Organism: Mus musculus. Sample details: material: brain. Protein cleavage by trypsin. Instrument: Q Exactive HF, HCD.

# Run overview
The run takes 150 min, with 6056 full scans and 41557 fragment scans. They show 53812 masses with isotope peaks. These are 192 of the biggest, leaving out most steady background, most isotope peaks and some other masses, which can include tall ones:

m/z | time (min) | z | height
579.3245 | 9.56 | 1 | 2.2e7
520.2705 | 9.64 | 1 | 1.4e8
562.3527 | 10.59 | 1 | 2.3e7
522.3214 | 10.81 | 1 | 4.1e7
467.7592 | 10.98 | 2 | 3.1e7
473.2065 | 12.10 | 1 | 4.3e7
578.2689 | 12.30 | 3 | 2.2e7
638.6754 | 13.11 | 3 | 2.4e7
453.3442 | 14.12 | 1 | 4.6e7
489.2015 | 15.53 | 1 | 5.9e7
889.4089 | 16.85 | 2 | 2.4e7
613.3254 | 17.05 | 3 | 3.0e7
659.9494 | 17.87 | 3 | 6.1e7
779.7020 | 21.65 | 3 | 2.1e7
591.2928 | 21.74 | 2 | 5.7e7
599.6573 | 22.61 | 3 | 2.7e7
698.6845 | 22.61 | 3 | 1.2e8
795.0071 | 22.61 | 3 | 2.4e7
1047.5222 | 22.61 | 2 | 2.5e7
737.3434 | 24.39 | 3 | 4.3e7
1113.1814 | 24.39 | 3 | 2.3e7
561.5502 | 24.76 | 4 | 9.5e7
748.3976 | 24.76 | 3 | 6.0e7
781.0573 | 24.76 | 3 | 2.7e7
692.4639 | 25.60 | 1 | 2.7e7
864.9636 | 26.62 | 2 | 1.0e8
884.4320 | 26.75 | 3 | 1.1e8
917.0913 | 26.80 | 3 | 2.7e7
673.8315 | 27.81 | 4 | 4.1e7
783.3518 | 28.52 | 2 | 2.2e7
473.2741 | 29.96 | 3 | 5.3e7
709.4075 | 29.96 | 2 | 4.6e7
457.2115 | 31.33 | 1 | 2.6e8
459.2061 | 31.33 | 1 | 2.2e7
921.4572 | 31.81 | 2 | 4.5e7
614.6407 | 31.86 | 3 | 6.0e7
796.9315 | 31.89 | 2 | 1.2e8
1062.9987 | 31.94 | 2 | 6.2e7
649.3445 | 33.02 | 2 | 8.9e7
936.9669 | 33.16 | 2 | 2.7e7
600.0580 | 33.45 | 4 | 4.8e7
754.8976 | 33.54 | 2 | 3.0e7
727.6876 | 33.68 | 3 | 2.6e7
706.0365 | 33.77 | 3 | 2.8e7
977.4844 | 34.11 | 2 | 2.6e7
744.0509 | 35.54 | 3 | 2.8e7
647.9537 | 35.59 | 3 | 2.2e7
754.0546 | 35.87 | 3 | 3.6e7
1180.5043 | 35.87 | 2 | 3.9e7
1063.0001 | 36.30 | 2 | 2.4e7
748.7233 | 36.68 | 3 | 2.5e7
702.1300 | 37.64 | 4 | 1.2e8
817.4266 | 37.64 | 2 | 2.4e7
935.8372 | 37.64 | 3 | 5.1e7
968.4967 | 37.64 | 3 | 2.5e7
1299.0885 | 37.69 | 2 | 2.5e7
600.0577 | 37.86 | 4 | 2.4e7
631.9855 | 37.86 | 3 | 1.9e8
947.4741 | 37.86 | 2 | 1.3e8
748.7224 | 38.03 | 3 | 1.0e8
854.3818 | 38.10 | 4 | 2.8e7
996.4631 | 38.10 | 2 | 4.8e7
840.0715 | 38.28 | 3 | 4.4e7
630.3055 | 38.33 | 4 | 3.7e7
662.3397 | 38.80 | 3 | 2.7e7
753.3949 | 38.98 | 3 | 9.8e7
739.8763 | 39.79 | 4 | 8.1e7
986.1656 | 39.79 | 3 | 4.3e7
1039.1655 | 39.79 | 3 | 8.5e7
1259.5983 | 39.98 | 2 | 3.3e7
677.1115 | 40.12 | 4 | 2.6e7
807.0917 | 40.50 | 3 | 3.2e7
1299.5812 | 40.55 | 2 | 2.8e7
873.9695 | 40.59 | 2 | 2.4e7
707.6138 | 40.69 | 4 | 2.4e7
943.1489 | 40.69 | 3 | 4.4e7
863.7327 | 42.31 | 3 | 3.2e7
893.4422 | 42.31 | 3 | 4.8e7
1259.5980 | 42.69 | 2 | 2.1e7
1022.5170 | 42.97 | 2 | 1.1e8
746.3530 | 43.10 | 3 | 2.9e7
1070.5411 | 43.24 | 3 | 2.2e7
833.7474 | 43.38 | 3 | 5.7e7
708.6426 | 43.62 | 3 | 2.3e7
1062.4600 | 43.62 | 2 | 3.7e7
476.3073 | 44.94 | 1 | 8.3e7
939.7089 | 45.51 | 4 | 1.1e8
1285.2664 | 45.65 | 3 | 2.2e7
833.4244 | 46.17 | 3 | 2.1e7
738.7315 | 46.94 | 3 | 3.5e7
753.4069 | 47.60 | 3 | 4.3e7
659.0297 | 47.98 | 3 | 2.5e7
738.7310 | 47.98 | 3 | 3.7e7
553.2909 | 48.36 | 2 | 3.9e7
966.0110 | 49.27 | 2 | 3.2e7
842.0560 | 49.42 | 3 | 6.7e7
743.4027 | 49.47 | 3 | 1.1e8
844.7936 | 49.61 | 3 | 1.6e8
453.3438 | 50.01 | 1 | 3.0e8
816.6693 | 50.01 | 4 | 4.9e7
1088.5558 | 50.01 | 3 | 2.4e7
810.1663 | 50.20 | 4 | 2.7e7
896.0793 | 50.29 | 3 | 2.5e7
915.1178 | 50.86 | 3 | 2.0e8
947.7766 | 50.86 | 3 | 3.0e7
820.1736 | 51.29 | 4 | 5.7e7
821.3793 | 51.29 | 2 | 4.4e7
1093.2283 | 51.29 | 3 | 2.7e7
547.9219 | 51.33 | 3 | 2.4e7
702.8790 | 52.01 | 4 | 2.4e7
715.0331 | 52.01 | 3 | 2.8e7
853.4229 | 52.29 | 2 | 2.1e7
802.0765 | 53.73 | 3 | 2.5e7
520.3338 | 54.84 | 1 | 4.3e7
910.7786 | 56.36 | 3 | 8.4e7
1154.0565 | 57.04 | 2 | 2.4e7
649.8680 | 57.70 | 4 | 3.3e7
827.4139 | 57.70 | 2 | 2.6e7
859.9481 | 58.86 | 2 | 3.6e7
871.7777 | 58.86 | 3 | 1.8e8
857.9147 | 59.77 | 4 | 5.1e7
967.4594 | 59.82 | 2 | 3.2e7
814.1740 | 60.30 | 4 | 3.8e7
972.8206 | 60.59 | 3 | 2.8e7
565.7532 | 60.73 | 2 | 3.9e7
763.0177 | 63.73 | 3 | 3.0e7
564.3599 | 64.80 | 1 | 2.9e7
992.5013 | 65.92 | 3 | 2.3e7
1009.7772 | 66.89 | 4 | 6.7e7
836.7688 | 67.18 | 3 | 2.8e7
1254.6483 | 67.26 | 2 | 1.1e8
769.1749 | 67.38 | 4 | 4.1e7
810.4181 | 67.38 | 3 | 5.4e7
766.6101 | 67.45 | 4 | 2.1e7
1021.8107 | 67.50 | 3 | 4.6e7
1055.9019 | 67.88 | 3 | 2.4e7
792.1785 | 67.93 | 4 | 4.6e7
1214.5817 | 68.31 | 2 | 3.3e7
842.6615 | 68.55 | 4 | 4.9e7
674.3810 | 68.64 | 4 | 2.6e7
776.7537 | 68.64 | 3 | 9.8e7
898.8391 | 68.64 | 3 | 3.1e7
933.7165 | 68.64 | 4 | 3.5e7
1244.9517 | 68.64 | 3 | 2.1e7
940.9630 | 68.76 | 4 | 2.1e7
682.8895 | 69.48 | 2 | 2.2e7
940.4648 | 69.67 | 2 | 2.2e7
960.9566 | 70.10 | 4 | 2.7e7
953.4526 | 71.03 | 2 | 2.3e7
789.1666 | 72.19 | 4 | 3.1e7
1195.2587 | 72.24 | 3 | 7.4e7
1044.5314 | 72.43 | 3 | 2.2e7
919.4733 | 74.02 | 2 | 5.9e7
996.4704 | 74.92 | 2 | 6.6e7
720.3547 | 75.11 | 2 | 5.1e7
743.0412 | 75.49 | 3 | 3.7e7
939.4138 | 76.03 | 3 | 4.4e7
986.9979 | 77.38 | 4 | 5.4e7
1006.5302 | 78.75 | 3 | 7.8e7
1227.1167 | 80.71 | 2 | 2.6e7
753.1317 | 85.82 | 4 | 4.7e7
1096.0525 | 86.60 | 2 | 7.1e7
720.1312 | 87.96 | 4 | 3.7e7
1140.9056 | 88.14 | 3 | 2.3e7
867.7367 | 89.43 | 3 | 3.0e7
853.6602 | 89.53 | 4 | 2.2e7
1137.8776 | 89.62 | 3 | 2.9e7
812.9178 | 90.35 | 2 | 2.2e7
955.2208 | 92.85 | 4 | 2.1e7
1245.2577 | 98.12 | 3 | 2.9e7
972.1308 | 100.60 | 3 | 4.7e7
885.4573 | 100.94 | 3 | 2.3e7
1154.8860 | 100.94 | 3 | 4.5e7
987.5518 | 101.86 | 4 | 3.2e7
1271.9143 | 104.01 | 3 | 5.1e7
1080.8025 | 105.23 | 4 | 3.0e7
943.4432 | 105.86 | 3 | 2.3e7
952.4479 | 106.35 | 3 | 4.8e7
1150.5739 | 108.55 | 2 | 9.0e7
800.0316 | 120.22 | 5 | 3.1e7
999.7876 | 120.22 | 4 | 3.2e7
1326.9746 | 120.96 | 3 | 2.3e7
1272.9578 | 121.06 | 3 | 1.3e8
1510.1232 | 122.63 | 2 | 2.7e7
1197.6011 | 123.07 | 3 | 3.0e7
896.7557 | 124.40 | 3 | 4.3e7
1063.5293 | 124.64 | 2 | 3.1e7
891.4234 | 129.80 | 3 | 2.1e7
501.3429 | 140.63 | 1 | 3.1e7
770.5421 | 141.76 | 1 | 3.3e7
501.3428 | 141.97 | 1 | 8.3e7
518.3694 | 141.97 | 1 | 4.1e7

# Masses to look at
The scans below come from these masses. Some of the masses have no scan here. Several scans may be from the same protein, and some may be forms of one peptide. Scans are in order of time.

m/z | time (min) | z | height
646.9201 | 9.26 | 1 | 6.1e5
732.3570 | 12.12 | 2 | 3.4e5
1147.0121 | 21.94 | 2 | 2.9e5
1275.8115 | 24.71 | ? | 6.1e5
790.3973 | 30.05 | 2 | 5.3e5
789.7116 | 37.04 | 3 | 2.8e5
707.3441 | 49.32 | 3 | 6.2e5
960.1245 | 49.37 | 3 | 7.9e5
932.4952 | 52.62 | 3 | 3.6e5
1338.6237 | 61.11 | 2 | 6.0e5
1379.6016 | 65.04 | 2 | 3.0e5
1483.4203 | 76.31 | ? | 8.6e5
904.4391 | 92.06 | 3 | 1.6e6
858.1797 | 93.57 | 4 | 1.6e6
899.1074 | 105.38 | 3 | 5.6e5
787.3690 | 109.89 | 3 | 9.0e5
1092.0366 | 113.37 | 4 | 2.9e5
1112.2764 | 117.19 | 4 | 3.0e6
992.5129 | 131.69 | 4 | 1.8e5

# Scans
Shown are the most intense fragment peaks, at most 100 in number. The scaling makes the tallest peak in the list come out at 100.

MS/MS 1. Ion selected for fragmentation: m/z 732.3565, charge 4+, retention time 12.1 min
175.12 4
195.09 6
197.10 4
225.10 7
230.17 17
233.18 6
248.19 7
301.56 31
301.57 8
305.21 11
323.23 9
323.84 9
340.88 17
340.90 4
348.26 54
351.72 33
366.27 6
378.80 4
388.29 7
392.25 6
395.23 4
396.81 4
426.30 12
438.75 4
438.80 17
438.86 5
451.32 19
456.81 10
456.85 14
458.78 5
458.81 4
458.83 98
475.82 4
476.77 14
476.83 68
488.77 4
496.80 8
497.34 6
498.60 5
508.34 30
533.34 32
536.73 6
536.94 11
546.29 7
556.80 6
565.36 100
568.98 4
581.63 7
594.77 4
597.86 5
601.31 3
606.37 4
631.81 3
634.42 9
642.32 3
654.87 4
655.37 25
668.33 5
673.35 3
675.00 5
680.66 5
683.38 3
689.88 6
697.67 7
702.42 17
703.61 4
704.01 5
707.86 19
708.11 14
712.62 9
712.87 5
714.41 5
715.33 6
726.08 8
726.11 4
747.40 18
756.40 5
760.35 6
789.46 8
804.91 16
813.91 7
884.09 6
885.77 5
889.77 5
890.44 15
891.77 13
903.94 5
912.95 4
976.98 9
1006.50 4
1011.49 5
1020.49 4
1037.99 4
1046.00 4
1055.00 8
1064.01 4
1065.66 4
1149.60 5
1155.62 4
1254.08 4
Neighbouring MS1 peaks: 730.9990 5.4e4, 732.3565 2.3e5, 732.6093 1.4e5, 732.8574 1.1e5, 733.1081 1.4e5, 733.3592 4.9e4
Possible sequences:
* [TMTpro]-GRK[TMTpro]DEDS[Phospho]DDESQSSHGGK[TMTpro] (high, 99%)
Protein: E3 UFM1-protein ligase 1 (Ufl1, Q8CCJ3)
Ion assignments: {"whole tag": 305.21, "y4(2+)": 351.72, "y5(2+)": 395.23, "y6(2+)": 438.75, "y1": 451.32, "b3(2+)": 475.82, "y2": 508.34, "b4(2+)": 533.34, "y8(2+)": 546.29, "y3": 565.36, "b5(2+)": 597.86, "b6(2+)": 655.37, "y10(2+)": 668.33, "b7-H3PO4(2+)": 689.88, "y4": 702.42, "precursor-H3PO4(4+)": 707.86, "precursor-H3PO4(4+) 13C": 708.11, "b8-H3PO4(2+)": 747.40, "y12-H3PO4(2+)": 760.35, "y5": 789.46, "b9-H3PO4(2+)": 804.91, "b11-H3PO4(2+)": 912.95, "b12-H3PO4(2+)": 976.98, "b13-H3PO4(2+)": 1020.49, "b14-H3PO4(2+)": 1064.01, "b4": 1065.66}

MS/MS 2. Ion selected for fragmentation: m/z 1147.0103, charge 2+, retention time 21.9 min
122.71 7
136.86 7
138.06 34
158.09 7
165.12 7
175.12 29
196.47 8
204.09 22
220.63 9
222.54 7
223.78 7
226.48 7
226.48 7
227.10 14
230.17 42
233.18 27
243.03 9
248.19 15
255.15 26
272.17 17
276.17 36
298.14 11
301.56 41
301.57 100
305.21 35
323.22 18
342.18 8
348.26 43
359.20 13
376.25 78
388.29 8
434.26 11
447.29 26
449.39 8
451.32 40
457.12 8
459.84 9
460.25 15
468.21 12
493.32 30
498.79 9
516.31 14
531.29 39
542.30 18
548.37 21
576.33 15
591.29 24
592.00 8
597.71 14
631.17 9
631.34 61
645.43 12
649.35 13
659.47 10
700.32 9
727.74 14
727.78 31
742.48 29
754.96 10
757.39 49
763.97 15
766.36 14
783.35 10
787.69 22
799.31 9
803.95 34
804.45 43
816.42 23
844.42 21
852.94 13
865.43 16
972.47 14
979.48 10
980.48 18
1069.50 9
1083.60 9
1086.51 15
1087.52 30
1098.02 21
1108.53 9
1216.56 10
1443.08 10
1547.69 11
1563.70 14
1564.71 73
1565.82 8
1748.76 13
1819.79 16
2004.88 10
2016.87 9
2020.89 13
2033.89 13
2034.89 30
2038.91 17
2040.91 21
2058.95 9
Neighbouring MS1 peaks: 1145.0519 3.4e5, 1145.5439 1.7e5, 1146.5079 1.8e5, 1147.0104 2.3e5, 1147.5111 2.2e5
Possible sequences:
* [TMTpro]-AAS[Phospho]DGQYENQSPEATSPR picked at isotope +1 (fairly high, 95%)
Protein: Tensin-1 (Tns1, E9Q0S6)
Ion assignments: {"y1-NH3": 158.09, "y1": 175.12, "y2-NH3": 255.15, "y2": 272.17, "PEA internal": 298.14, "whole tag": 305.21, "y3-NH3": 342.18, "a1": 348.26, "y3": 359.20, "b1": 376.25, "b2": 447.29, "y4": 460.25, "b3-H3PO4": 516.31, "y5": 531.29, "b4-H3PO4": 631.34, "y7": 757.39, "b6-H3PO4": 816.42, "y8": 844.42, "y9": 972.47, "b7-H3PO4": 979.48, "b7-H3PO4 13C": 980.48, "y10-NH3": 1069.50, "y10": 1086.51, "y10 13C": 1087.52, "b8-H3PO4": 1108.53, "y14": 1563.70, "y14 13C": 1564.71}

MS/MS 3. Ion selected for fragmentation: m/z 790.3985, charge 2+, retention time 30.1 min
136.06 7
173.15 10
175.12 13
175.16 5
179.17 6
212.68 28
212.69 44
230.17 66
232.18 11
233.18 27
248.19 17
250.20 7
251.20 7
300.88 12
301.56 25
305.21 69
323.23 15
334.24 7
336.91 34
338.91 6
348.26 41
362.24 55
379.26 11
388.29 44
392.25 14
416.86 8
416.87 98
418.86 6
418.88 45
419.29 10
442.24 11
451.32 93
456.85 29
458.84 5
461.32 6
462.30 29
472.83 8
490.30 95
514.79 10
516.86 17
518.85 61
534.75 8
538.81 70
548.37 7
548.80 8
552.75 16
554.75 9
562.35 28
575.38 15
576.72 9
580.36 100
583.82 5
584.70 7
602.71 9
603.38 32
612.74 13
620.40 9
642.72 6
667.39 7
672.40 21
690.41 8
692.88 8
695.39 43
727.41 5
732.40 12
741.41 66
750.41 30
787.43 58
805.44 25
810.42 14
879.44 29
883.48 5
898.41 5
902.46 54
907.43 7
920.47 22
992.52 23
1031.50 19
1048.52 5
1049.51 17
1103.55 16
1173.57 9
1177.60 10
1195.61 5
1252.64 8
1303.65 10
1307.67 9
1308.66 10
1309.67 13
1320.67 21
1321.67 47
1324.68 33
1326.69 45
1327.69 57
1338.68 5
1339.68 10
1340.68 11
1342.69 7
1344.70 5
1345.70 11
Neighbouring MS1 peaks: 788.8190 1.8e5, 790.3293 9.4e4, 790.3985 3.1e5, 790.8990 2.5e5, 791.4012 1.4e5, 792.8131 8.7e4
Possible sequences:
* [TMTpro]-GQLS[Phospho]DDEK[TMTpro] (high, 99%)
Protein: Myosin-11 (Myh11, O08638)
Ion assignments: {"whole tag": 305.21, "a1": 334.24, "b1": 362.24, "y1": 451.32, "a2": 462.30, "b2": 490.30, "y2-H2O": 562.35, "a3": 575.38, "y2": 580.36, "b3": 603.38, "b4-H3PO4": 672.40, "y3": 695.39, "precursor-H3PO4(2+)": 741.41, "b5-H3PO4": 787.43, "y4": 810.42, "y5-H3PO4": 879.44, "b6-H3PO4": 902.46, "y6-H3PO4": 992.52, "b7-H3PO4": 1031.50}

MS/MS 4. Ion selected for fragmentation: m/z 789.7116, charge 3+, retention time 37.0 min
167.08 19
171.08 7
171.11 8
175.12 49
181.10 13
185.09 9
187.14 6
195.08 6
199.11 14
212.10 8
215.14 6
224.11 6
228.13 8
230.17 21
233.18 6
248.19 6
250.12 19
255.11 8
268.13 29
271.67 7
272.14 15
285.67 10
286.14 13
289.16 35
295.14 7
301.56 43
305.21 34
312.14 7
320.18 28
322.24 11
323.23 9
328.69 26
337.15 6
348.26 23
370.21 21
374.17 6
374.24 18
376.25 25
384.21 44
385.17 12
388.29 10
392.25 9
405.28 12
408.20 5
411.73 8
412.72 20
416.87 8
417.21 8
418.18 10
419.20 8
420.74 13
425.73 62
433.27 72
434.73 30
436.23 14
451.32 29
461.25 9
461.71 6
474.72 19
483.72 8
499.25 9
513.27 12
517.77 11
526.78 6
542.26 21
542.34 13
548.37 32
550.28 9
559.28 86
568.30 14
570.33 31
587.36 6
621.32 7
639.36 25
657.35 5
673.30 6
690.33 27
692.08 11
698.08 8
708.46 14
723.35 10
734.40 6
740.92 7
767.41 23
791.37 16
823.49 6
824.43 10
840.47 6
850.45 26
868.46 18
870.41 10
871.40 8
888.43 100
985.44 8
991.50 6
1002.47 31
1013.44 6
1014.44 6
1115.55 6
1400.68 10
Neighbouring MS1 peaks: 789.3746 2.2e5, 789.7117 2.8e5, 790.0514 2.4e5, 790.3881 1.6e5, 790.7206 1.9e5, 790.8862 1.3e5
Possible sequences:
* [TMTpro]-QHS[Phospho]QTPSTLNPTMPASER picked at isotope +1 (fairly high, 95%)
Protein: Ras/Rap GTPase-activating protein SynGAP (Syngap1, F6SEU4)
Ion assignments: {"PS-H2O internal": 167.08, "TP-CO internal": 171.11, "y1": 175.12, "TP-H2O internal": 181.10, "PS internal": 185.09, "TL-CO internal": 187.14, "TP internal": 199.11, "NP internal": 212.10, "TL internal": 215.14, "LN internal": 228.13, "TPS-H2O internal": 268.13, "b2(2+)": 285.67, "TPS internal": 286.14, "whole tag": 305.21, "b3-H3PO4(2+)": 320.18, "y6-NH3(2+)": 337.15, "y3-NH3": 374.17, "b4-H3PO4(2+)": 384.21, "PASE internal": 385.17, "a1": 405.28, "b1": 433.27, "b5-H3PO4(2+)": 434.73, "b5-H2O(2+)": 474.72, "b5(2+)": 483.72, "PSTLN internal": 513.27, "b7-H3PO4(2+)": 526.78, "y5-NH3": 542.26, "a2": 542.34, "y5": 559.28, "b2": 570.33, "b3-H3PO4": 639.36, "y6-NH3": 673.30, "y6": 690.33, "b4-H3PO4": 767.41, "y7": 791.37, "b5-H3PO4": 868.46, "y8-H2O": 870.41, "y8-NH3": 871.40, "y8": 888.43, "y9-NH3": 985.44, "y9": 1002.47, "y10": 1115.55, "y13": 1400.68}

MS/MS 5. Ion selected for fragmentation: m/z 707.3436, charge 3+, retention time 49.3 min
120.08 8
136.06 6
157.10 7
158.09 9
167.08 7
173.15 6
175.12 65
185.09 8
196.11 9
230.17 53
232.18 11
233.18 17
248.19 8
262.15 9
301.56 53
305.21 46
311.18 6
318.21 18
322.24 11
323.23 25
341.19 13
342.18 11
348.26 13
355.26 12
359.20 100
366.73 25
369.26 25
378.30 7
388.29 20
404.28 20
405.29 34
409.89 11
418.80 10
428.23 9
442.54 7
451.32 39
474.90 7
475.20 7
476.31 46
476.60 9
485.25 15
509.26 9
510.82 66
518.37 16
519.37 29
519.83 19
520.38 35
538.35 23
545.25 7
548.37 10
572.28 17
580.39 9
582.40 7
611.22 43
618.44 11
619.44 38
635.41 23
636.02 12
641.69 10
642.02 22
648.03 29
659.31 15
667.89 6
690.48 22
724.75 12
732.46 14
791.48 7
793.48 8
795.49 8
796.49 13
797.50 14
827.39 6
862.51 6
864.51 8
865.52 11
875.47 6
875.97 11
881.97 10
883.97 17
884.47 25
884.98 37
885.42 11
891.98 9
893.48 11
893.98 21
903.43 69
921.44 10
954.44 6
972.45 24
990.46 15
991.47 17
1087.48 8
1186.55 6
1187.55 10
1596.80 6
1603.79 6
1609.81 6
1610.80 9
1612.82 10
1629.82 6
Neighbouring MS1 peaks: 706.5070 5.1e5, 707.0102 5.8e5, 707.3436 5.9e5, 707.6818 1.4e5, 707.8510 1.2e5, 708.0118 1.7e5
Possible sequences:
* [TMTpro]-K[TMTpro]VDS[Phospho]PFSSGS[Phospho]PSR picked at isotope +1 (fairly high, 90%)
Protein: 5'-AMP-activated protein kinase subunit gamma-2 (Prkag2, Q91WG5)
Ion assignments: {"imm. F": 120.08, "y1-NH3": 158.09, "y1": 175.12, "y2": 262.15, "whole tag": 305.21, "y3-H2O": 341.19, "y3-NH3": 342.18, "y3": 359.20, "b1(2+)": 369.26, "b2(2+)": 418.80, "y4-H3PO4": 428.23, "b3(2+)": 476.31, "y5-H3PO4": 485.25, "b4-H3PO4(2+)": 510.82, "y6-H3PO4": 572.28, "y7-H3PO4": 659.31, "y9-H3PO4": 903.43}

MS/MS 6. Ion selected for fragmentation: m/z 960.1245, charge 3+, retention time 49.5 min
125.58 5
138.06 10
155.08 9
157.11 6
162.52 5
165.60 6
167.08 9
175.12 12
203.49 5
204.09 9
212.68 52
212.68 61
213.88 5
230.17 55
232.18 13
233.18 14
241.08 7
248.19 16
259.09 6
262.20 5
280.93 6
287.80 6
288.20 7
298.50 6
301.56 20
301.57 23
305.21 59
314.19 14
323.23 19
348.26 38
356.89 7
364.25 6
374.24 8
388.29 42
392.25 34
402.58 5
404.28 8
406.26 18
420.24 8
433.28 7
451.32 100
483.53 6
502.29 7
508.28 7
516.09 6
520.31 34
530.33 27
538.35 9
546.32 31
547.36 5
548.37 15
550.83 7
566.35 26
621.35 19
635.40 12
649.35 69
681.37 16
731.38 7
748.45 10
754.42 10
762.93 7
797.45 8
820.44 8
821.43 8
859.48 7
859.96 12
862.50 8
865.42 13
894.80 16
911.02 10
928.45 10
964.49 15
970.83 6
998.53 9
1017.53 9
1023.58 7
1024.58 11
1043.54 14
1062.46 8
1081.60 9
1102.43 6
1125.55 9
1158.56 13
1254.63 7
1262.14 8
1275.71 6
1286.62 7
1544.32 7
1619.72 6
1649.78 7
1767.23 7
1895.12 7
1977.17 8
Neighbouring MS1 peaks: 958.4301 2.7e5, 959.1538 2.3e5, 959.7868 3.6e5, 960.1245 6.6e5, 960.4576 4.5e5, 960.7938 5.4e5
Possible sequences:
* [TMTpro]-SQEPIS[Phospho]N[Deamidated]DQK[TMTpro]VS[Phospho]DDDK[TMTpro] (fairly high, 90%)
Protein: Protein LYRIC (Mtdh, Q80WJ7)
Ion assignments: {"whole tag": 305.21, "a1": 364.25, "b1": 392.25, "y1": 451.32, "b2-H2O": 502.29, "b2": 520.31, "y2": 566.35, "a3": 621.35, "b3": 649.35, "y3": 681.37, "y8-H3PO4(2+)": 762.93, "y9-H3PO4(2+)": 820.44, "b5": 859.48, "b10-H3PO4(2+)": 859.96, "y5-H3PO4": 865.42, "y6-H3PO4": 964.49, "b7-H3PO4": 1043.54, "y6": 1062.46, "b8-H3PO4": 1158.56, "b9-H3PO4": 1286.62}

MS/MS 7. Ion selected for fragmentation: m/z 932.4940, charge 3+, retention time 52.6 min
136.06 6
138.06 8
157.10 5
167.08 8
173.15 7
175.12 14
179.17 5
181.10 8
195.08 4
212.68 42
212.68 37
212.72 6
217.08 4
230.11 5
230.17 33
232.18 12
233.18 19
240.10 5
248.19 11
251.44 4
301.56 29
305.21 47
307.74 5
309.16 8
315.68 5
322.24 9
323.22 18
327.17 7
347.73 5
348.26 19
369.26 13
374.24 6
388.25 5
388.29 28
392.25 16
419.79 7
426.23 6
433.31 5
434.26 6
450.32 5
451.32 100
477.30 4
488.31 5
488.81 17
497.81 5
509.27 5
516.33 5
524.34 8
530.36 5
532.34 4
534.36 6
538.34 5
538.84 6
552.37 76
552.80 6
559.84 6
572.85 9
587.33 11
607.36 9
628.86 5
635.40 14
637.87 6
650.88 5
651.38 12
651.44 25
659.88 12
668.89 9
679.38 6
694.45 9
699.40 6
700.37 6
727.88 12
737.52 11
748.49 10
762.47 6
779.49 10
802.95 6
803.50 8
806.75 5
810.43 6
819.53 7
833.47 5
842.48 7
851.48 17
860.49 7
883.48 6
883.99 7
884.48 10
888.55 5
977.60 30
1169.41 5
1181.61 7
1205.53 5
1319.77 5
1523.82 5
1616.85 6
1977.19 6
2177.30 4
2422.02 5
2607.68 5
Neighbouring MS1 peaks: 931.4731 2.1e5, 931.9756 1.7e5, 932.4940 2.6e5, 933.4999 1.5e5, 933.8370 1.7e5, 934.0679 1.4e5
Possible sequences:
* [TMTpro]-K[TMTpro]TSS[Phospho]VSSS[Phospho]PSTPTQVTK[TMTpro] picked at isotope +1 (very low, 25%)
* [TMTpro]-K[TMTpro]TS[Phospho]SVSSS[Phospho]PSTPTQVTK[TMTpro] picked at isotope +1 (very low, 10%)
* [TMTpro]-K[TMTpro]TSS[Phospho]VS[Phospho]SSPSTPTQVTK[TMTpro] picked at isotope +1 (very low, 10%)
* [TMTpro]-K[TMTpro]TS[Phospho]S[Phospho]VSSSPSTPTQVTK[TMTpro] picked at isotope +1 (very low, 10%)
Protein: 5'-AMP-activated protein kinase subunit gamma-2 (Prkag2, Q91WG5), if the peptide is right
Ion assignments, assuming the first: {"whole tag": 305.21, "PTQ-H2O internal": 309.16, "PTQ internal": 327.17, "b1(2+)": 369.26, "b2(2+)": 419.79, "PTQV internal": 426.23, "y1-H2O": 433.31, "y1": 451.32, "b4-H3PO4(2+)": 497.81, "y2-H2O": 534.36, "y2": 552.37, "b5-H2O(2+)": 587.33, "y3": 651.44, "b1": 737.52, "y4-NH3": 762.47, "y4": 779.49, "y13-H3PO4(2+)": 802.95, "y6": 977.60}

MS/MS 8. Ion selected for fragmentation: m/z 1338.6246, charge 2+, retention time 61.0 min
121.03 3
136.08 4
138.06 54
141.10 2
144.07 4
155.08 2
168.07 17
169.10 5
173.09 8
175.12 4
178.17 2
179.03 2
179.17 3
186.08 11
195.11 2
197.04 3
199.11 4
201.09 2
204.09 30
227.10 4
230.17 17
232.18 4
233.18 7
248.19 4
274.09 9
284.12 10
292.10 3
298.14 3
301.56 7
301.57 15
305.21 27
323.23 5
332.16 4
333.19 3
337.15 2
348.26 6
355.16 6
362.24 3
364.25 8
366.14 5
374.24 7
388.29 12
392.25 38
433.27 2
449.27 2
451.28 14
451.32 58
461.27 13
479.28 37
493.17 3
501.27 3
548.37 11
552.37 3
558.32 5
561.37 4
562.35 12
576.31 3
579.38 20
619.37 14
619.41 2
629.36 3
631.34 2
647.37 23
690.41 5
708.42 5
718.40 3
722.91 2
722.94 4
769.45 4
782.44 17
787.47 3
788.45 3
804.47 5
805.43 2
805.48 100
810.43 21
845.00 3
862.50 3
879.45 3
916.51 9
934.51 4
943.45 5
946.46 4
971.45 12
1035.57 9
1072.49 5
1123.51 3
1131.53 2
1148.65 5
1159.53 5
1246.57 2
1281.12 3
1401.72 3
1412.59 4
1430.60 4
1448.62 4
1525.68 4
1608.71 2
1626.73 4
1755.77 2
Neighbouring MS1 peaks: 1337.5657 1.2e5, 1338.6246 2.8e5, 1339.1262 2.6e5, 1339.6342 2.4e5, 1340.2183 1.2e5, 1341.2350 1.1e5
Possible sequences:
* [+304.2071]-SSPAYC[+58.0055]TSSS[+79.9663]DITEPEQK[+304.2071] (medium, 70%)
* [+304.2071]-SSPAYC[+58.0055]TSS[+79.9663]SDITEPEQK[+304.2071] (very low, 15%)
Protein: Ras/Rap GTPase-activating protein SynGAP (Syngap1, F6SEU4)
Ion assignments, assuming the first: {"imm. Y": 136.08, "PA-CO internal": 141.10, "PA internal": 169.10, "EP-CO internal": 199.11, "EP internal": 227.10, "whole tag": 305.21, "PAY internal": 332.16, "PEQ-H2O internal": 337.15, "PEQ internal": 355.16, "a1": 364.25, "b1": 392.25, "a2": 451.28, "y1": 451.32, "b2-H2O": 461.27, "b2": 479.28, "PAYC[+58.0055] internal": 493.17, "b3-H2O": 558.32, "y2-H2O": 561.37, "y2-NH3": 562.35, "y2": 579.38, "a4": 619.37, "b4-H2O": 629.36, "b4": 647.37, "y3-H2O": 690.41, "y3": 708.42, "a5": 782.44, "y4-H2O": 787.47, "y4-NH3": 788.45, "y4": 805.48, "b5": 810.43, "y5-H2O": 916.51, "y5": 934.51, "a6": 943.45, "b6": 971.45, "y6": 1035.57, "b7": 1072.49, "a8": 1131.53, "y7": 1148.65, "b8": 1159.53, "b9": 1246.57, "b11-H3PO4": 1430.60}

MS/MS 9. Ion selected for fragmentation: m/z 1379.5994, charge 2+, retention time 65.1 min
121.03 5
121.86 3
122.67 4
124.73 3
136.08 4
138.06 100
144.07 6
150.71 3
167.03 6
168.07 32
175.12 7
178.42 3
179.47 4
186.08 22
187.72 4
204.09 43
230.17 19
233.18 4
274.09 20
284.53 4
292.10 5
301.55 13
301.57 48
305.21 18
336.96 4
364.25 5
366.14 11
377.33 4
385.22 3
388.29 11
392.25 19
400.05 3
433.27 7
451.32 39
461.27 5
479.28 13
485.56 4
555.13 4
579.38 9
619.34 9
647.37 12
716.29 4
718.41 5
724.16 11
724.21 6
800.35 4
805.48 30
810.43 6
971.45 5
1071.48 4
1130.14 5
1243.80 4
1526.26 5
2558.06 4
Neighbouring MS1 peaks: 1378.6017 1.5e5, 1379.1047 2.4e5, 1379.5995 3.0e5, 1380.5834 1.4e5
Possible sequences:
* [+304.2071]-SSPAYC[+58.0055]TS[+79.9663]SSDIT[+79.9663]EPEQK[+304.2071] picked at isotope +2 (very low, 15%)
* [+304.2071]-SSPAYC[+58.0055]T[+79.9663]SSSDIT[+79.9663]EPEQK[+304.2071] picked at isotope +2 (very low, 15%)
* [+304.2071]-SSPAYC[+58.0055]TSS[+79.9663]SDIT[+79.9663]EPEQK[+304.2071] picked at isotope +2 (very low, 10%)
* [+304.2071]-SSPAYC[+58.0055]TSSS[+79.9663]DIT[+79.9663]EPEQK[+304.2071] picked at isotope +2 (very low, 10%)
Protein: Ras/Rap GTPase-activating protein SynGAP (Syngap1, F6SEU4), if the peptide is right
Ion assignments, assuming the first: {"imm. Y": 136.08, "whole tag": 305.21, "a1": 364.25, "b1": 392.25, "y1": 451.32, "b2-H2O": 461.27, "b2": 479.28, "y2": 579.38, "b4": 647.37, "y4": 805.48, "b5": 810.43, "b6": 971.45}

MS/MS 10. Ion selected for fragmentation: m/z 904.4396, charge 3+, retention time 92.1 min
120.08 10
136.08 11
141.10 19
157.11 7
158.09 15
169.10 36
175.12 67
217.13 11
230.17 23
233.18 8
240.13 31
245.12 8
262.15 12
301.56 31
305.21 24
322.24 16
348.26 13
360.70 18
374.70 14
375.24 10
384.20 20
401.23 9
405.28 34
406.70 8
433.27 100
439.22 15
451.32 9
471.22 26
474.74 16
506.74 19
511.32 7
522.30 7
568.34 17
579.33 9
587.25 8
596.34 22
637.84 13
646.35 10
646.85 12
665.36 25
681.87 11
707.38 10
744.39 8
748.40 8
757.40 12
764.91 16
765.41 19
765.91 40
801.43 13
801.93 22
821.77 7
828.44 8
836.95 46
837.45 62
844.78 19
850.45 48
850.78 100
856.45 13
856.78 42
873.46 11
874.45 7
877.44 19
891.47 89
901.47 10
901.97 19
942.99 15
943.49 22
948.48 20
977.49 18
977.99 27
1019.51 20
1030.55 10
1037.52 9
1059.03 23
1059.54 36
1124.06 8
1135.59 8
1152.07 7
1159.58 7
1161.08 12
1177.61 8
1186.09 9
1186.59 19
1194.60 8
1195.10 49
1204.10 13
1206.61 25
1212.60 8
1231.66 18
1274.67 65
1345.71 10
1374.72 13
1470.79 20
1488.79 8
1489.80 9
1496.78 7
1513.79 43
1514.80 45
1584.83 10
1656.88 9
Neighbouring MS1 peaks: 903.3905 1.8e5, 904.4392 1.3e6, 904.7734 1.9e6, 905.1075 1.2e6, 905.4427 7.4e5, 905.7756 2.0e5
Possible sequences:
* [TMTpro]-QYS[Phospho]M[Oxidation]EAAPAAPFRPSQGFLSR (high, 99%)
Protein: Ras/Rap GTPase-activating protein SynGAP (Syngap1, F6SEU4)
Ion assignments: {"imm. F": 120.08, "imm. Y": 136.08, "y1-H2O": 157.11, "y1-NH3": 158.09, "y1": 175.12, "AAP internal": 240.13, "y2-NH3": 245.12, "y2": 262.15, "whole tag": 305.21, "y3": 375.24, "PFR internal": 401.23, "a1": 405.28, "b1": 433.27, "y4": 522.30, "a2": 568.34, "y5": 579.33, "b2": 596.34, "y11-NH3(2+)": 637.84, "y11(2+)": 646.35, "y11(2+) 13C": 646.85, "b3-H3PO4": 665.36, "y12(2+)": 681.87, "y6": 707.38, "y14-NH3(2+)": 757.40, "y14(2+)": 765.91, "y15(2+)": 801.43, "y15(2+) 13C": 801.93, "y16-NH3(2+)": 828.44, "y16(2+)": 836.95, "y16(2+) 13C": 837.45, "y8-H2O": 873.46, "y8-NH3": 874.45, "y8": 891.47, "y17(2+)": 901.47, "y17(2+) 13C": 901.97, "y9-NH3": 1030.55, "y10-NH3": 1177.61, "y11-NH3": 1274.67, "y12-NH3": 1345.71, "y14-NH3": 1513.79, "y14-NH3 13C": 1514.80, "y15-NH3": 1584.83}

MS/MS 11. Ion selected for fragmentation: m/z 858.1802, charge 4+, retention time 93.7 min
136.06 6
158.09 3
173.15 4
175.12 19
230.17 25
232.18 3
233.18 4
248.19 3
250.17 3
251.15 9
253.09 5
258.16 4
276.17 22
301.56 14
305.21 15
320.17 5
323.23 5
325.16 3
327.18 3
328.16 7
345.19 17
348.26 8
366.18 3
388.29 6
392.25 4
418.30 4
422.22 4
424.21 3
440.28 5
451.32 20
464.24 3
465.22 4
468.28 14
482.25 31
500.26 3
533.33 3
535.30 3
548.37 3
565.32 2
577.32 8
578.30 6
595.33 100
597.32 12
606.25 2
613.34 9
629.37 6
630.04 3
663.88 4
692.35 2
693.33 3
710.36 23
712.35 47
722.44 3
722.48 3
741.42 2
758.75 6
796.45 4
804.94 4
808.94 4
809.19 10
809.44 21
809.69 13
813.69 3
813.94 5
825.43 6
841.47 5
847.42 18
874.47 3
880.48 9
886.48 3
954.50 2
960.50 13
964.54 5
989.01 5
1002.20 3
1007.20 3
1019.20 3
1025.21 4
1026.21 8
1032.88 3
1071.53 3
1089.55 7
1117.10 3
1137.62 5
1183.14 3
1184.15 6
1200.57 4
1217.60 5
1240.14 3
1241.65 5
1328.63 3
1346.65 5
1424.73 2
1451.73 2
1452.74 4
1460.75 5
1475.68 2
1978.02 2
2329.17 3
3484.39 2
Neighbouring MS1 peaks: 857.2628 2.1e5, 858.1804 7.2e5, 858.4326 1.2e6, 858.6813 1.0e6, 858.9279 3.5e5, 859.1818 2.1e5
Possible sequences:
* [TMTpro]-YEDIK[TMTpro]S[Phospho]K[TMTpro]EEQELHDIHS[Phospho]TR (medium, 75%)
* [TMTpro]-YEDIK[TMTpro]S[Phospho]K[TMTpro]EEQELHDIHST[Phospho]R (very low, 20%)
Protein: Neuronal membrane glycoprotein M6-a (Gpm6a, P35802)
Ion assignments, assuming the first: {"y1-NH3": 158.09, "y1": 175.12, "LH internal": 251.15, "HD internal": 253.09, "y2-H2O": 258.16, "y2": 276.17, "whole tag": 305.21, "y3-H3PO4": 345.19, "LHD internal": 366.18, "y7-H3PO4(2+)": 424.21, "a1": 440.28, "b1": 468.28, "y4-H3PO4": 482.25, "y5-H3PO4": 595.33, "b2": 597.32, "b5(2+)": 629.37, "b6-H3PO4(2+)": 663.88, "y6-H3PO4": 710.36, "b3": 712.35, "b4": 825.43, "y7-H3PO4": 847.42, "y13-H3PO4(2+)": 954.50, "y8-H3PO4": 960.50, "y9-H3PO4": 1089.55, "b11-H3PO4(2+)": 1137.62, "y10-H3PO4": 1217.60, "y11-H3PO4": 1346.65, "b6": 1424.73, "y12-H3PO4": 1475.68}

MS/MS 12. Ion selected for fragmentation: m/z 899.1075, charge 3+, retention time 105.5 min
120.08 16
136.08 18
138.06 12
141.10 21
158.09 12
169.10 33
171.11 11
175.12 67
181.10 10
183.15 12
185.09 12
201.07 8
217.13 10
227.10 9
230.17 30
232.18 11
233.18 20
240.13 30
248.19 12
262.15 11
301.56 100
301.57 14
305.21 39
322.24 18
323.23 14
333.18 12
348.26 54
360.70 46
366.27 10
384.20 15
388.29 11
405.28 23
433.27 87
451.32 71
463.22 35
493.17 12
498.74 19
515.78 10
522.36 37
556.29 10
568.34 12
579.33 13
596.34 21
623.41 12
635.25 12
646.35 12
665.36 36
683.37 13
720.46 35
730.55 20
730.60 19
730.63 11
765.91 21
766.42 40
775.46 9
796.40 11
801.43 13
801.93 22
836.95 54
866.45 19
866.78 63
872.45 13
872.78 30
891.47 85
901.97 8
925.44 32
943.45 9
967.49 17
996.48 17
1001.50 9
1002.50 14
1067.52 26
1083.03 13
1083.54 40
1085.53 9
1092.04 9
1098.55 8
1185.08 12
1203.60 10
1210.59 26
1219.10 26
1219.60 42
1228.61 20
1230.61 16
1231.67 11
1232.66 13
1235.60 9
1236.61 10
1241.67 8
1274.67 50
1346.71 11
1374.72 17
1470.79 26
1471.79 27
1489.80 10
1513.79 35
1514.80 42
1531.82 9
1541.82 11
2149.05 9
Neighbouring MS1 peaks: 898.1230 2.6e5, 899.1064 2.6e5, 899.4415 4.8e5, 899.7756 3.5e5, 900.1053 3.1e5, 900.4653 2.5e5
Relative to scan 10, this peptide measures about 16.00 Da lighter. Recurring here: that scan's y1, y2, y5, y8, y11(2+), y14(2+), y15(2+) and y16(2+).
Possible sequences:
* [TMTpro]-QYS[Phospho]MEAAPAAPFRPSQGFLSR (high, 99%)
Protein: Ras/Rap GTPase-activating protein SynGAP (Syngap1, F6SEU4)
Ion assignments: {"imm. F": 120.08, "imm. Y": 136.08, "y1-NH3": 158.09, "y1": 175.12, "AAP internal": 240.13, "y2": 262.15, "whole tag": 305.21, "a1": 405.28, "b1": 433.27, "y9-NH3(2+)": 515.78, "a2": 568.34, "y5": 579.33, "b2": 596.34, "y11(2+)": 646.35, "b3-H3PO4": 665.36, "y14(2+)": 765.91, "b4-H3PO4": 796.40, "y15(2+)": 801.43, "y15(2+) 13C": 801.93, "y16(2+)": 836.95, "precursor-H3PO4(3+)": 866.45, "y8": 891.47, "b5-H3PO4": 925.44, "b6-H3PO4": 996.48, "y19-H3PO4(2+)": 1001.50, "b7-H3PO4": 1067.52, "y20-H3PO4(2+)": 1083.03, "b9-H3PO4": 1235.60, "b9-H3PO4 13C": 1236.61, "y11-NH3": 1274.67, "y14-NH3": 1513.79, "y14-NH3 13C": 1514.80}

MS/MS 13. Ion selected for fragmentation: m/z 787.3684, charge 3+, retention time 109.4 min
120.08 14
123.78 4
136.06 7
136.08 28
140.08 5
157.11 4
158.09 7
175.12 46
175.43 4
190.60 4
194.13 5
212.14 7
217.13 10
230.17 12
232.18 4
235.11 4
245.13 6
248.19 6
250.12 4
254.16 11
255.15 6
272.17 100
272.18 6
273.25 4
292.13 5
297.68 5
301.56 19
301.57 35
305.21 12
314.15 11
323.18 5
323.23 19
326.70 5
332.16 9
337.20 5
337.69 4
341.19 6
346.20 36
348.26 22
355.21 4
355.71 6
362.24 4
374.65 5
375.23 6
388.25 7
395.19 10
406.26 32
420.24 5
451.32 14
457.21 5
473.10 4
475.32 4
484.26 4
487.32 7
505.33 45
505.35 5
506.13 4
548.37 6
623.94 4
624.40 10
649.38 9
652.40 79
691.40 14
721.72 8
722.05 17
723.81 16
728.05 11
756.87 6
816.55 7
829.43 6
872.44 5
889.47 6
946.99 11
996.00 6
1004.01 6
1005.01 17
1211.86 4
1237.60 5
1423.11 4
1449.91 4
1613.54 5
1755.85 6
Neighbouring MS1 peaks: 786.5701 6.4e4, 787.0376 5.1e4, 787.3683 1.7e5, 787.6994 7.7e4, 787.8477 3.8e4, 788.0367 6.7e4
Possible sequences:
* [TMTpro]-TVFPFSYQES[Phospho]PPRS[Phospho]PR picked at isotope +1 (fairly high, 85%)
* [TMTpro]-TVFPFS[Phospho]YQESPPRS[Phospho]PR picked at isotope +1 (very low, 10%)
Protein: 5'-AMP-activated protein kinase subunit gamma-2 (Prkag2, Q91WG5)
Ion assignments, assuming the first: {"imm. F": 120.08, "imm. Y": 136.08, "y1-H2O": 157.11, "y1-NH3": 158.09, "y1": 175.12, "FP-CO internal": 217.13, "FS internal": 235.11, "FP internal": 245.13, "y2-H2O": 254.16, "y2-NH3": 255.15, "y2": 272.17, "YQ internal": 292.13, "y5-H3PO4(2+)": 297.68, "whole tag": 305.21, "PFS-H2O internal": 314.15, "PFS internal": 332.16, "y3-H3PO4": 341.19, "y6-H3PO4(2+)": 346.20, "y6(2+)": 395.19, "b1": 406.26, "b2-H2O": 487.32, "b2": 505.33, "a3": 624.40, "b3": 652.40, "y6-H3PO4": 691.40}

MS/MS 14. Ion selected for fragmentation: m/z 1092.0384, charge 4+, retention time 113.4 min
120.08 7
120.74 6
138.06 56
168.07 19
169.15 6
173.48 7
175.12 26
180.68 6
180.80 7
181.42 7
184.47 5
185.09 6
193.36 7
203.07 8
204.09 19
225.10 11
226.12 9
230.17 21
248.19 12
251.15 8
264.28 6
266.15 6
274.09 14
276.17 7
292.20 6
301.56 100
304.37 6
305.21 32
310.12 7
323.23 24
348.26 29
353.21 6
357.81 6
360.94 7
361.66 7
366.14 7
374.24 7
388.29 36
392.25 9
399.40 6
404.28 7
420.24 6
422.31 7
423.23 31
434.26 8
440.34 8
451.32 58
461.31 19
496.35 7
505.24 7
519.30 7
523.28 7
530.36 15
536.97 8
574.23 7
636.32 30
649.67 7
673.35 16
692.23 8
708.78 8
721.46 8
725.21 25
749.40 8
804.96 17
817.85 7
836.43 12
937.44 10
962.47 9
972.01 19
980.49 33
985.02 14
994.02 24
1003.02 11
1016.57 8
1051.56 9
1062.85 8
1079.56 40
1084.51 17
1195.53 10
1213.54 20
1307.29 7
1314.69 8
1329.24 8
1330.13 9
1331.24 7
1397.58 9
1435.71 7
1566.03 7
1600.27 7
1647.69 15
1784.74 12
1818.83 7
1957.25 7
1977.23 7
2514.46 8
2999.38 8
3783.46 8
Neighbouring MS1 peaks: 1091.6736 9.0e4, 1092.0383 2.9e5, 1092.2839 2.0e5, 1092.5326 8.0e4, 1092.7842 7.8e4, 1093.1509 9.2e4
Possible sequences:
* [TMTpro]-SEDLSSGVPK[TMTpro]PPAASILHSHSYS[Phospho]DEFGPSGTDFTR picked at isotope +1 (medium, 65%)
* [TMTpro]-SEDLSSGVPK[TMTpro]PPAASILHSHS[Phospho]YSDEFGPSGTDFTR picked at isotope +1 (very low, 30%)
Protein: Ras/Rap GTPase-activating protein SynGAP (Syngap1, F6SEU4)
Ion assignments, assuming the first: {"imm. F": 120.08, "y1": 175.12, "PPA internal": 266.15, "y2": 276.17, "whole tag": 305.21, "b1": 392.25, "y3": 423.23, "b3": 636.32, "b4": 749.40, "b10(2+)": 804.96, "b5": 836.43, "y9": 937.44, "b7-H2O": 962.47, "b7": 980.49, "b15(2+)": 1016.57, "a8": 1051.56, "b8": 1079.56, "y10": 1084.51, "y11-H2O": 1195.53, "y11": 1213.54, "y15-H3PO4": 1647.69, "y16-H3PO4": 1784.74}

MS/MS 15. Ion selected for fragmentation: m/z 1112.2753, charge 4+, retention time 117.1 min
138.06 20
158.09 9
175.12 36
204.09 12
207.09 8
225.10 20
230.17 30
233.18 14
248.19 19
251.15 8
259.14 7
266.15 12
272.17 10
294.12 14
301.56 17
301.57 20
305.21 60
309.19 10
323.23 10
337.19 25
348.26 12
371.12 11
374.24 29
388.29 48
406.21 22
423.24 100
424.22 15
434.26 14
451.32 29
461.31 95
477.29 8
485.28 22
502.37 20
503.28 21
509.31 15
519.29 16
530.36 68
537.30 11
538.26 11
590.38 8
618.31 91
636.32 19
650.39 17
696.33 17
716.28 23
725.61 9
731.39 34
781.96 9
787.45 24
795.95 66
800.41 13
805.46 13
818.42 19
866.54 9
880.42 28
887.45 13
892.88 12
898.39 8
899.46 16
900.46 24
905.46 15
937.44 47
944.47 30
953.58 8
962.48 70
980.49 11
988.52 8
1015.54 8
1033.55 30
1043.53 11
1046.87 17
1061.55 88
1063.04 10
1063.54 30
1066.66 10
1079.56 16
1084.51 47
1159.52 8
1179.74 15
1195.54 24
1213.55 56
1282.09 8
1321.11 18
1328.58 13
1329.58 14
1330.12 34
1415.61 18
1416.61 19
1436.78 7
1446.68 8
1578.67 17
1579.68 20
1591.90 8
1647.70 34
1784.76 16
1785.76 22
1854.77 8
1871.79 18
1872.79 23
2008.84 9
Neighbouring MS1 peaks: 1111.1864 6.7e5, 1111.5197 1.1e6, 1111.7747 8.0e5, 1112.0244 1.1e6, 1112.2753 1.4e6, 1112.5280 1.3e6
Possible sequences:
* [TMTpro]-S[Phospho]EDLSSGVPK[TMTpro]PPAASILHSHS[Phospho]YSDEFGPSGTDFTR picked at isotope +2 (high, 98%)
Protein: Ras/Rap GTPase-activating protein SynGAP (Syngap1, F6SEU4)
Ion assignments: {"y1-NH3": 158.09, "y1": 175.12, "HS-H2O internal": 207.09, "HS internal": 225.10, "LH internal": 251.15, "y2-NH3": 259.14, "PPA internal": 266.15, "whole tag": 305.21, "PPAA internal": 337.19, "y3-NH3": 406.21, "y3": 423.24, "PPAAS internal": 424.22, "PK[TMTpro]-CO internal": 502.37, "b2-H3PO4": 503.28, "PK[TMTpro] internal": 530.36, "PPAASI internal": 537.30, "y4": 538.26, "b3-H3PO4": 618.31, "y6": 696.33, "b3": 716.28, "b4-H3PO4": 731.39, "b10-H3PO4(2+)": 795.95, "b5-H3PO4": 818.42, "PK[TMTpro]PPAA internal": 866.54, "y8": 880.42, "y16-H3PO4(2+)": 892.88, "b5-H2O": 898.39, "b6-H3PO4": 905.46, "y9": 937.44, "b7-H3PO4": 962.48, "b8-H3PO4": 1061.55, "y10": 1084.51, "b8": 1159.52, "y11-H2O": 1195.54, "y11": 1213.55, "y12": 1328.58, "y12 13C": 1329.58, "y13": 1415.61, "y13 13C": 1416.61, "y14": 1578.67, "y14 13C": 1579.68, "y15-H3PO4": 1647.70, "y16-H3PO4": 1784.76, "y16-H3PO4 13C": 1785.76, "y17-H3PO4": 1871.79, "y17-H3PO4 13C": 1872.79, "y18-H3PO4": 2008.84}

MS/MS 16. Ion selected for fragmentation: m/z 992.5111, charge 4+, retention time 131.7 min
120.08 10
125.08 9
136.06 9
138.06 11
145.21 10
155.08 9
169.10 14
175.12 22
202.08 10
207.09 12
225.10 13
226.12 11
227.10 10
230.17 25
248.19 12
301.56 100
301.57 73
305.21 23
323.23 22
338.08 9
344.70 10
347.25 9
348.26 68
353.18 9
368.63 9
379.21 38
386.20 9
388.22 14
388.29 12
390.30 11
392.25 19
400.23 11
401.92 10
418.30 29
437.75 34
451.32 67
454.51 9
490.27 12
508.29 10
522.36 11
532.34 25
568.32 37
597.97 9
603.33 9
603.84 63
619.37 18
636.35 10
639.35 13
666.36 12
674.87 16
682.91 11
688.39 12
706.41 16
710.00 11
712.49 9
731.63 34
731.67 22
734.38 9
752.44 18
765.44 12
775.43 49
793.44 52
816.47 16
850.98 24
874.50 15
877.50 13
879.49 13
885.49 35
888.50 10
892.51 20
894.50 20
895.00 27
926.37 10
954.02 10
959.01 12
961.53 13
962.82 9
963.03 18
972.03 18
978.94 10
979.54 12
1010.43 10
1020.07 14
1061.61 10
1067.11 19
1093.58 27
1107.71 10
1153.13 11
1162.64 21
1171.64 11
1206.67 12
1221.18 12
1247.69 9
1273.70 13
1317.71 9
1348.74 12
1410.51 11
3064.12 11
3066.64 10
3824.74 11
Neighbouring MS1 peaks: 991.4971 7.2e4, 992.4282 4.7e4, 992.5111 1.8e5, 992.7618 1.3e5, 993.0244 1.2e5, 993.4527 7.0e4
Possible sequences:
* [TMTpro]-LNSSSVSNLAAVGDLLHSS[Phospho]QAS[Phospho]LTAALGLRPAPAGR picked at isotope +1 (low, 40%)
* [TMTpro]-LNSSSVSNLAAVGDLLHS[Phospho]SQAS[Phospho]LTAALGLRPAPAGR picked at isotope +1 (very low, 20%)
* [TMTpro]-LNSSSVSNLAAVGDLLHSS[Phospho]QASLT[Phospho]AALGLRPAPAGR picked at isotope +1 (very low, 20%)
* [TMTpro]-LNSSSVSNLAAVGDLLHS[Phospho]SQASLT[Phospho]AALGLRPAPAGR picked at isotope +1 (very low, 10%)
Protein: Ras/Rap GTPase-activating protein SynGAP (Syngap1, F6SEU4)
Ion assignments, assuming the first: {"y1": 175.12, "PAG internal": 226.12, "whole tag": 305.21, "SNLA internal": 386.20, "a1": 390.30, "y4": 400.23, "b1": 418.30, "b2": 532.34, "y6": 568.32, "b3": 619.37, "b4-H2O": 688.39, "b4": 706.41, "y16-H3PO4(2+)": 752.44, "a5": 765.44, "b5-H2O": 775.43, "b5": 793.44, "y17-H3PO4(2+)": 816.47, "b6-H2O": 874.50, "y9-NH3": 877.50, "b6": 892.51, "b7-H2O": 961.53, "b7": 979.54, "b8": 1093.58, "b9": 1206.67, "b11": 1348.74}

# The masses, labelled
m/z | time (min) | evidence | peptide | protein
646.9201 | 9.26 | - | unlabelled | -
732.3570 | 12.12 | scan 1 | [TMTpro]-GRK[TMTpro]DEDS[Phospho]DDESQSSHGGK[TMTpro] | Ufl1
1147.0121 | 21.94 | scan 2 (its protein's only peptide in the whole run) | [TMTpro]-AAS[Phospho]DGQYENQSPEATSPR picked at isotope +1 | Tns1 (rests on one peptide)
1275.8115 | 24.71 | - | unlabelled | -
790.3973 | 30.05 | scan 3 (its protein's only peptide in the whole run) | [TMTpro]-GQLS[Phospho]DDEK[TMTpro] | Myh11 (rests on one peptide)
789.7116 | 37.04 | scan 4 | [TMTpro]-QHS[Phospho]QTPSTLNPTMPASER picked at isotope +1 | Syngap1
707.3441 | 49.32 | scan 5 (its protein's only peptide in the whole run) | [TMTpro]-K[TMTpro]VDS[Phospho]PFSSGS[Phospho]PSR picked at isotope +1 | Prkag2 (rests on one peptide)
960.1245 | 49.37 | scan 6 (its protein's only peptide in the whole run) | [TMTpro]-SQEPIS[Phospho]N[Deamidated]DQK[TMTpro]VS[Phospho]DDDK[TMTpro] | Mtdh (rests on one peptide)
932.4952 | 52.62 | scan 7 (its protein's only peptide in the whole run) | [TMTpro]-K[TMTpro]TSS[Phospho]VSSS[Phospho]PSTPTQVTK[TMTpro] picked at isotope +1 (only a guess) | Prkag2, if the peptide is right (rests on one peptide)
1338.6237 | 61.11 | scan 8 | [+304.2071]-SSPAYC[+58.0055]TSSS[+79.9663]DITEPEQK[+304.2071] (site uncertain) | Syngap1
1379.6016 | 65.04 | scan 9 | [+304.2071]-SSPAYC[+58.0055]TS[+79.9663]SSDIT[+79.9663]EPEQK[+304.2071] picked at isotope +2 (only a guess) | Syngap1, if the peptide is right
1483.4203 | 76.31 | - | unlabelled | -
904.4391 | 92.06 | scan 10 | [TMTpro]-QYS[Phospho]M[Oxidation]EAAPAAPFRPSQGFLSR | Syngap1
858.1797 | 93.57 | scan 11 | [TMTpro]-YEDIK[TMTpro]S[Phospho]K[TMTpro]EEQELHDIHS[Phospho]TR (site uncertain) | Gpm6a
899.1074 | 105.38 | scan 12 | [TMTpro]-QYS[Phospho]MEAAPAAPFRPSQGFLSR | Syngap1
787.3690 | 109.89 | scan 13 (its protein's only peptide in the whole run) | [TMTpro]-TVFPFSYQES[Phospho]PPRS[Phospho]PR picked at isotope +1 (site uncertain) | Prkag2 (rests on one peptide)
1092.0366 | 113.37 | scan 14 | [TMTpro]-SEDLSSGVPK[TMTpro]PPAASILHSHSYS[Phospho]DEFGPSGTDFTR picked at isotope +1 (site uncertain) | Syngap1
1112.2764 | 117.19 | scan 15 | [TMTpro]-S[Phospho]EDLSSGVPK[TMTpro]PPAASILHSHS[Phospho]YSDEFGPSGTDFTR picked at isotope +2 | Syngap1
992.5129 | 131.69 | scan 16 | [TMTpro]-LNSSSVSNLAAVGDLLHSS[Phospho]QAS[Phospho]LTAALGLRPAPAGR picked at isotope +1 (site uncertain) | Syngap1

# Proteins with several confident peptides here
- Scans 4, 8, 10, 12, 14, 15 and 16: 5 peptides of Ras/Rap GTPase-activating protein SynGAP (Syngap1, F6SEU4). These scans cover residues 115-135, 816-833, 855-890, 985-1019 and 1133-1150 of its 1340 residues. Scan 9 may belong here too.
- Scans 5 and 13: 2 peptides of 5'-AMP-activated protein kinase subunit gamma-2 (Prkag2, Q91WG5). These scans cover residues 62-74 and 104-119 of its 566 residues. Scan 7 may belong here too.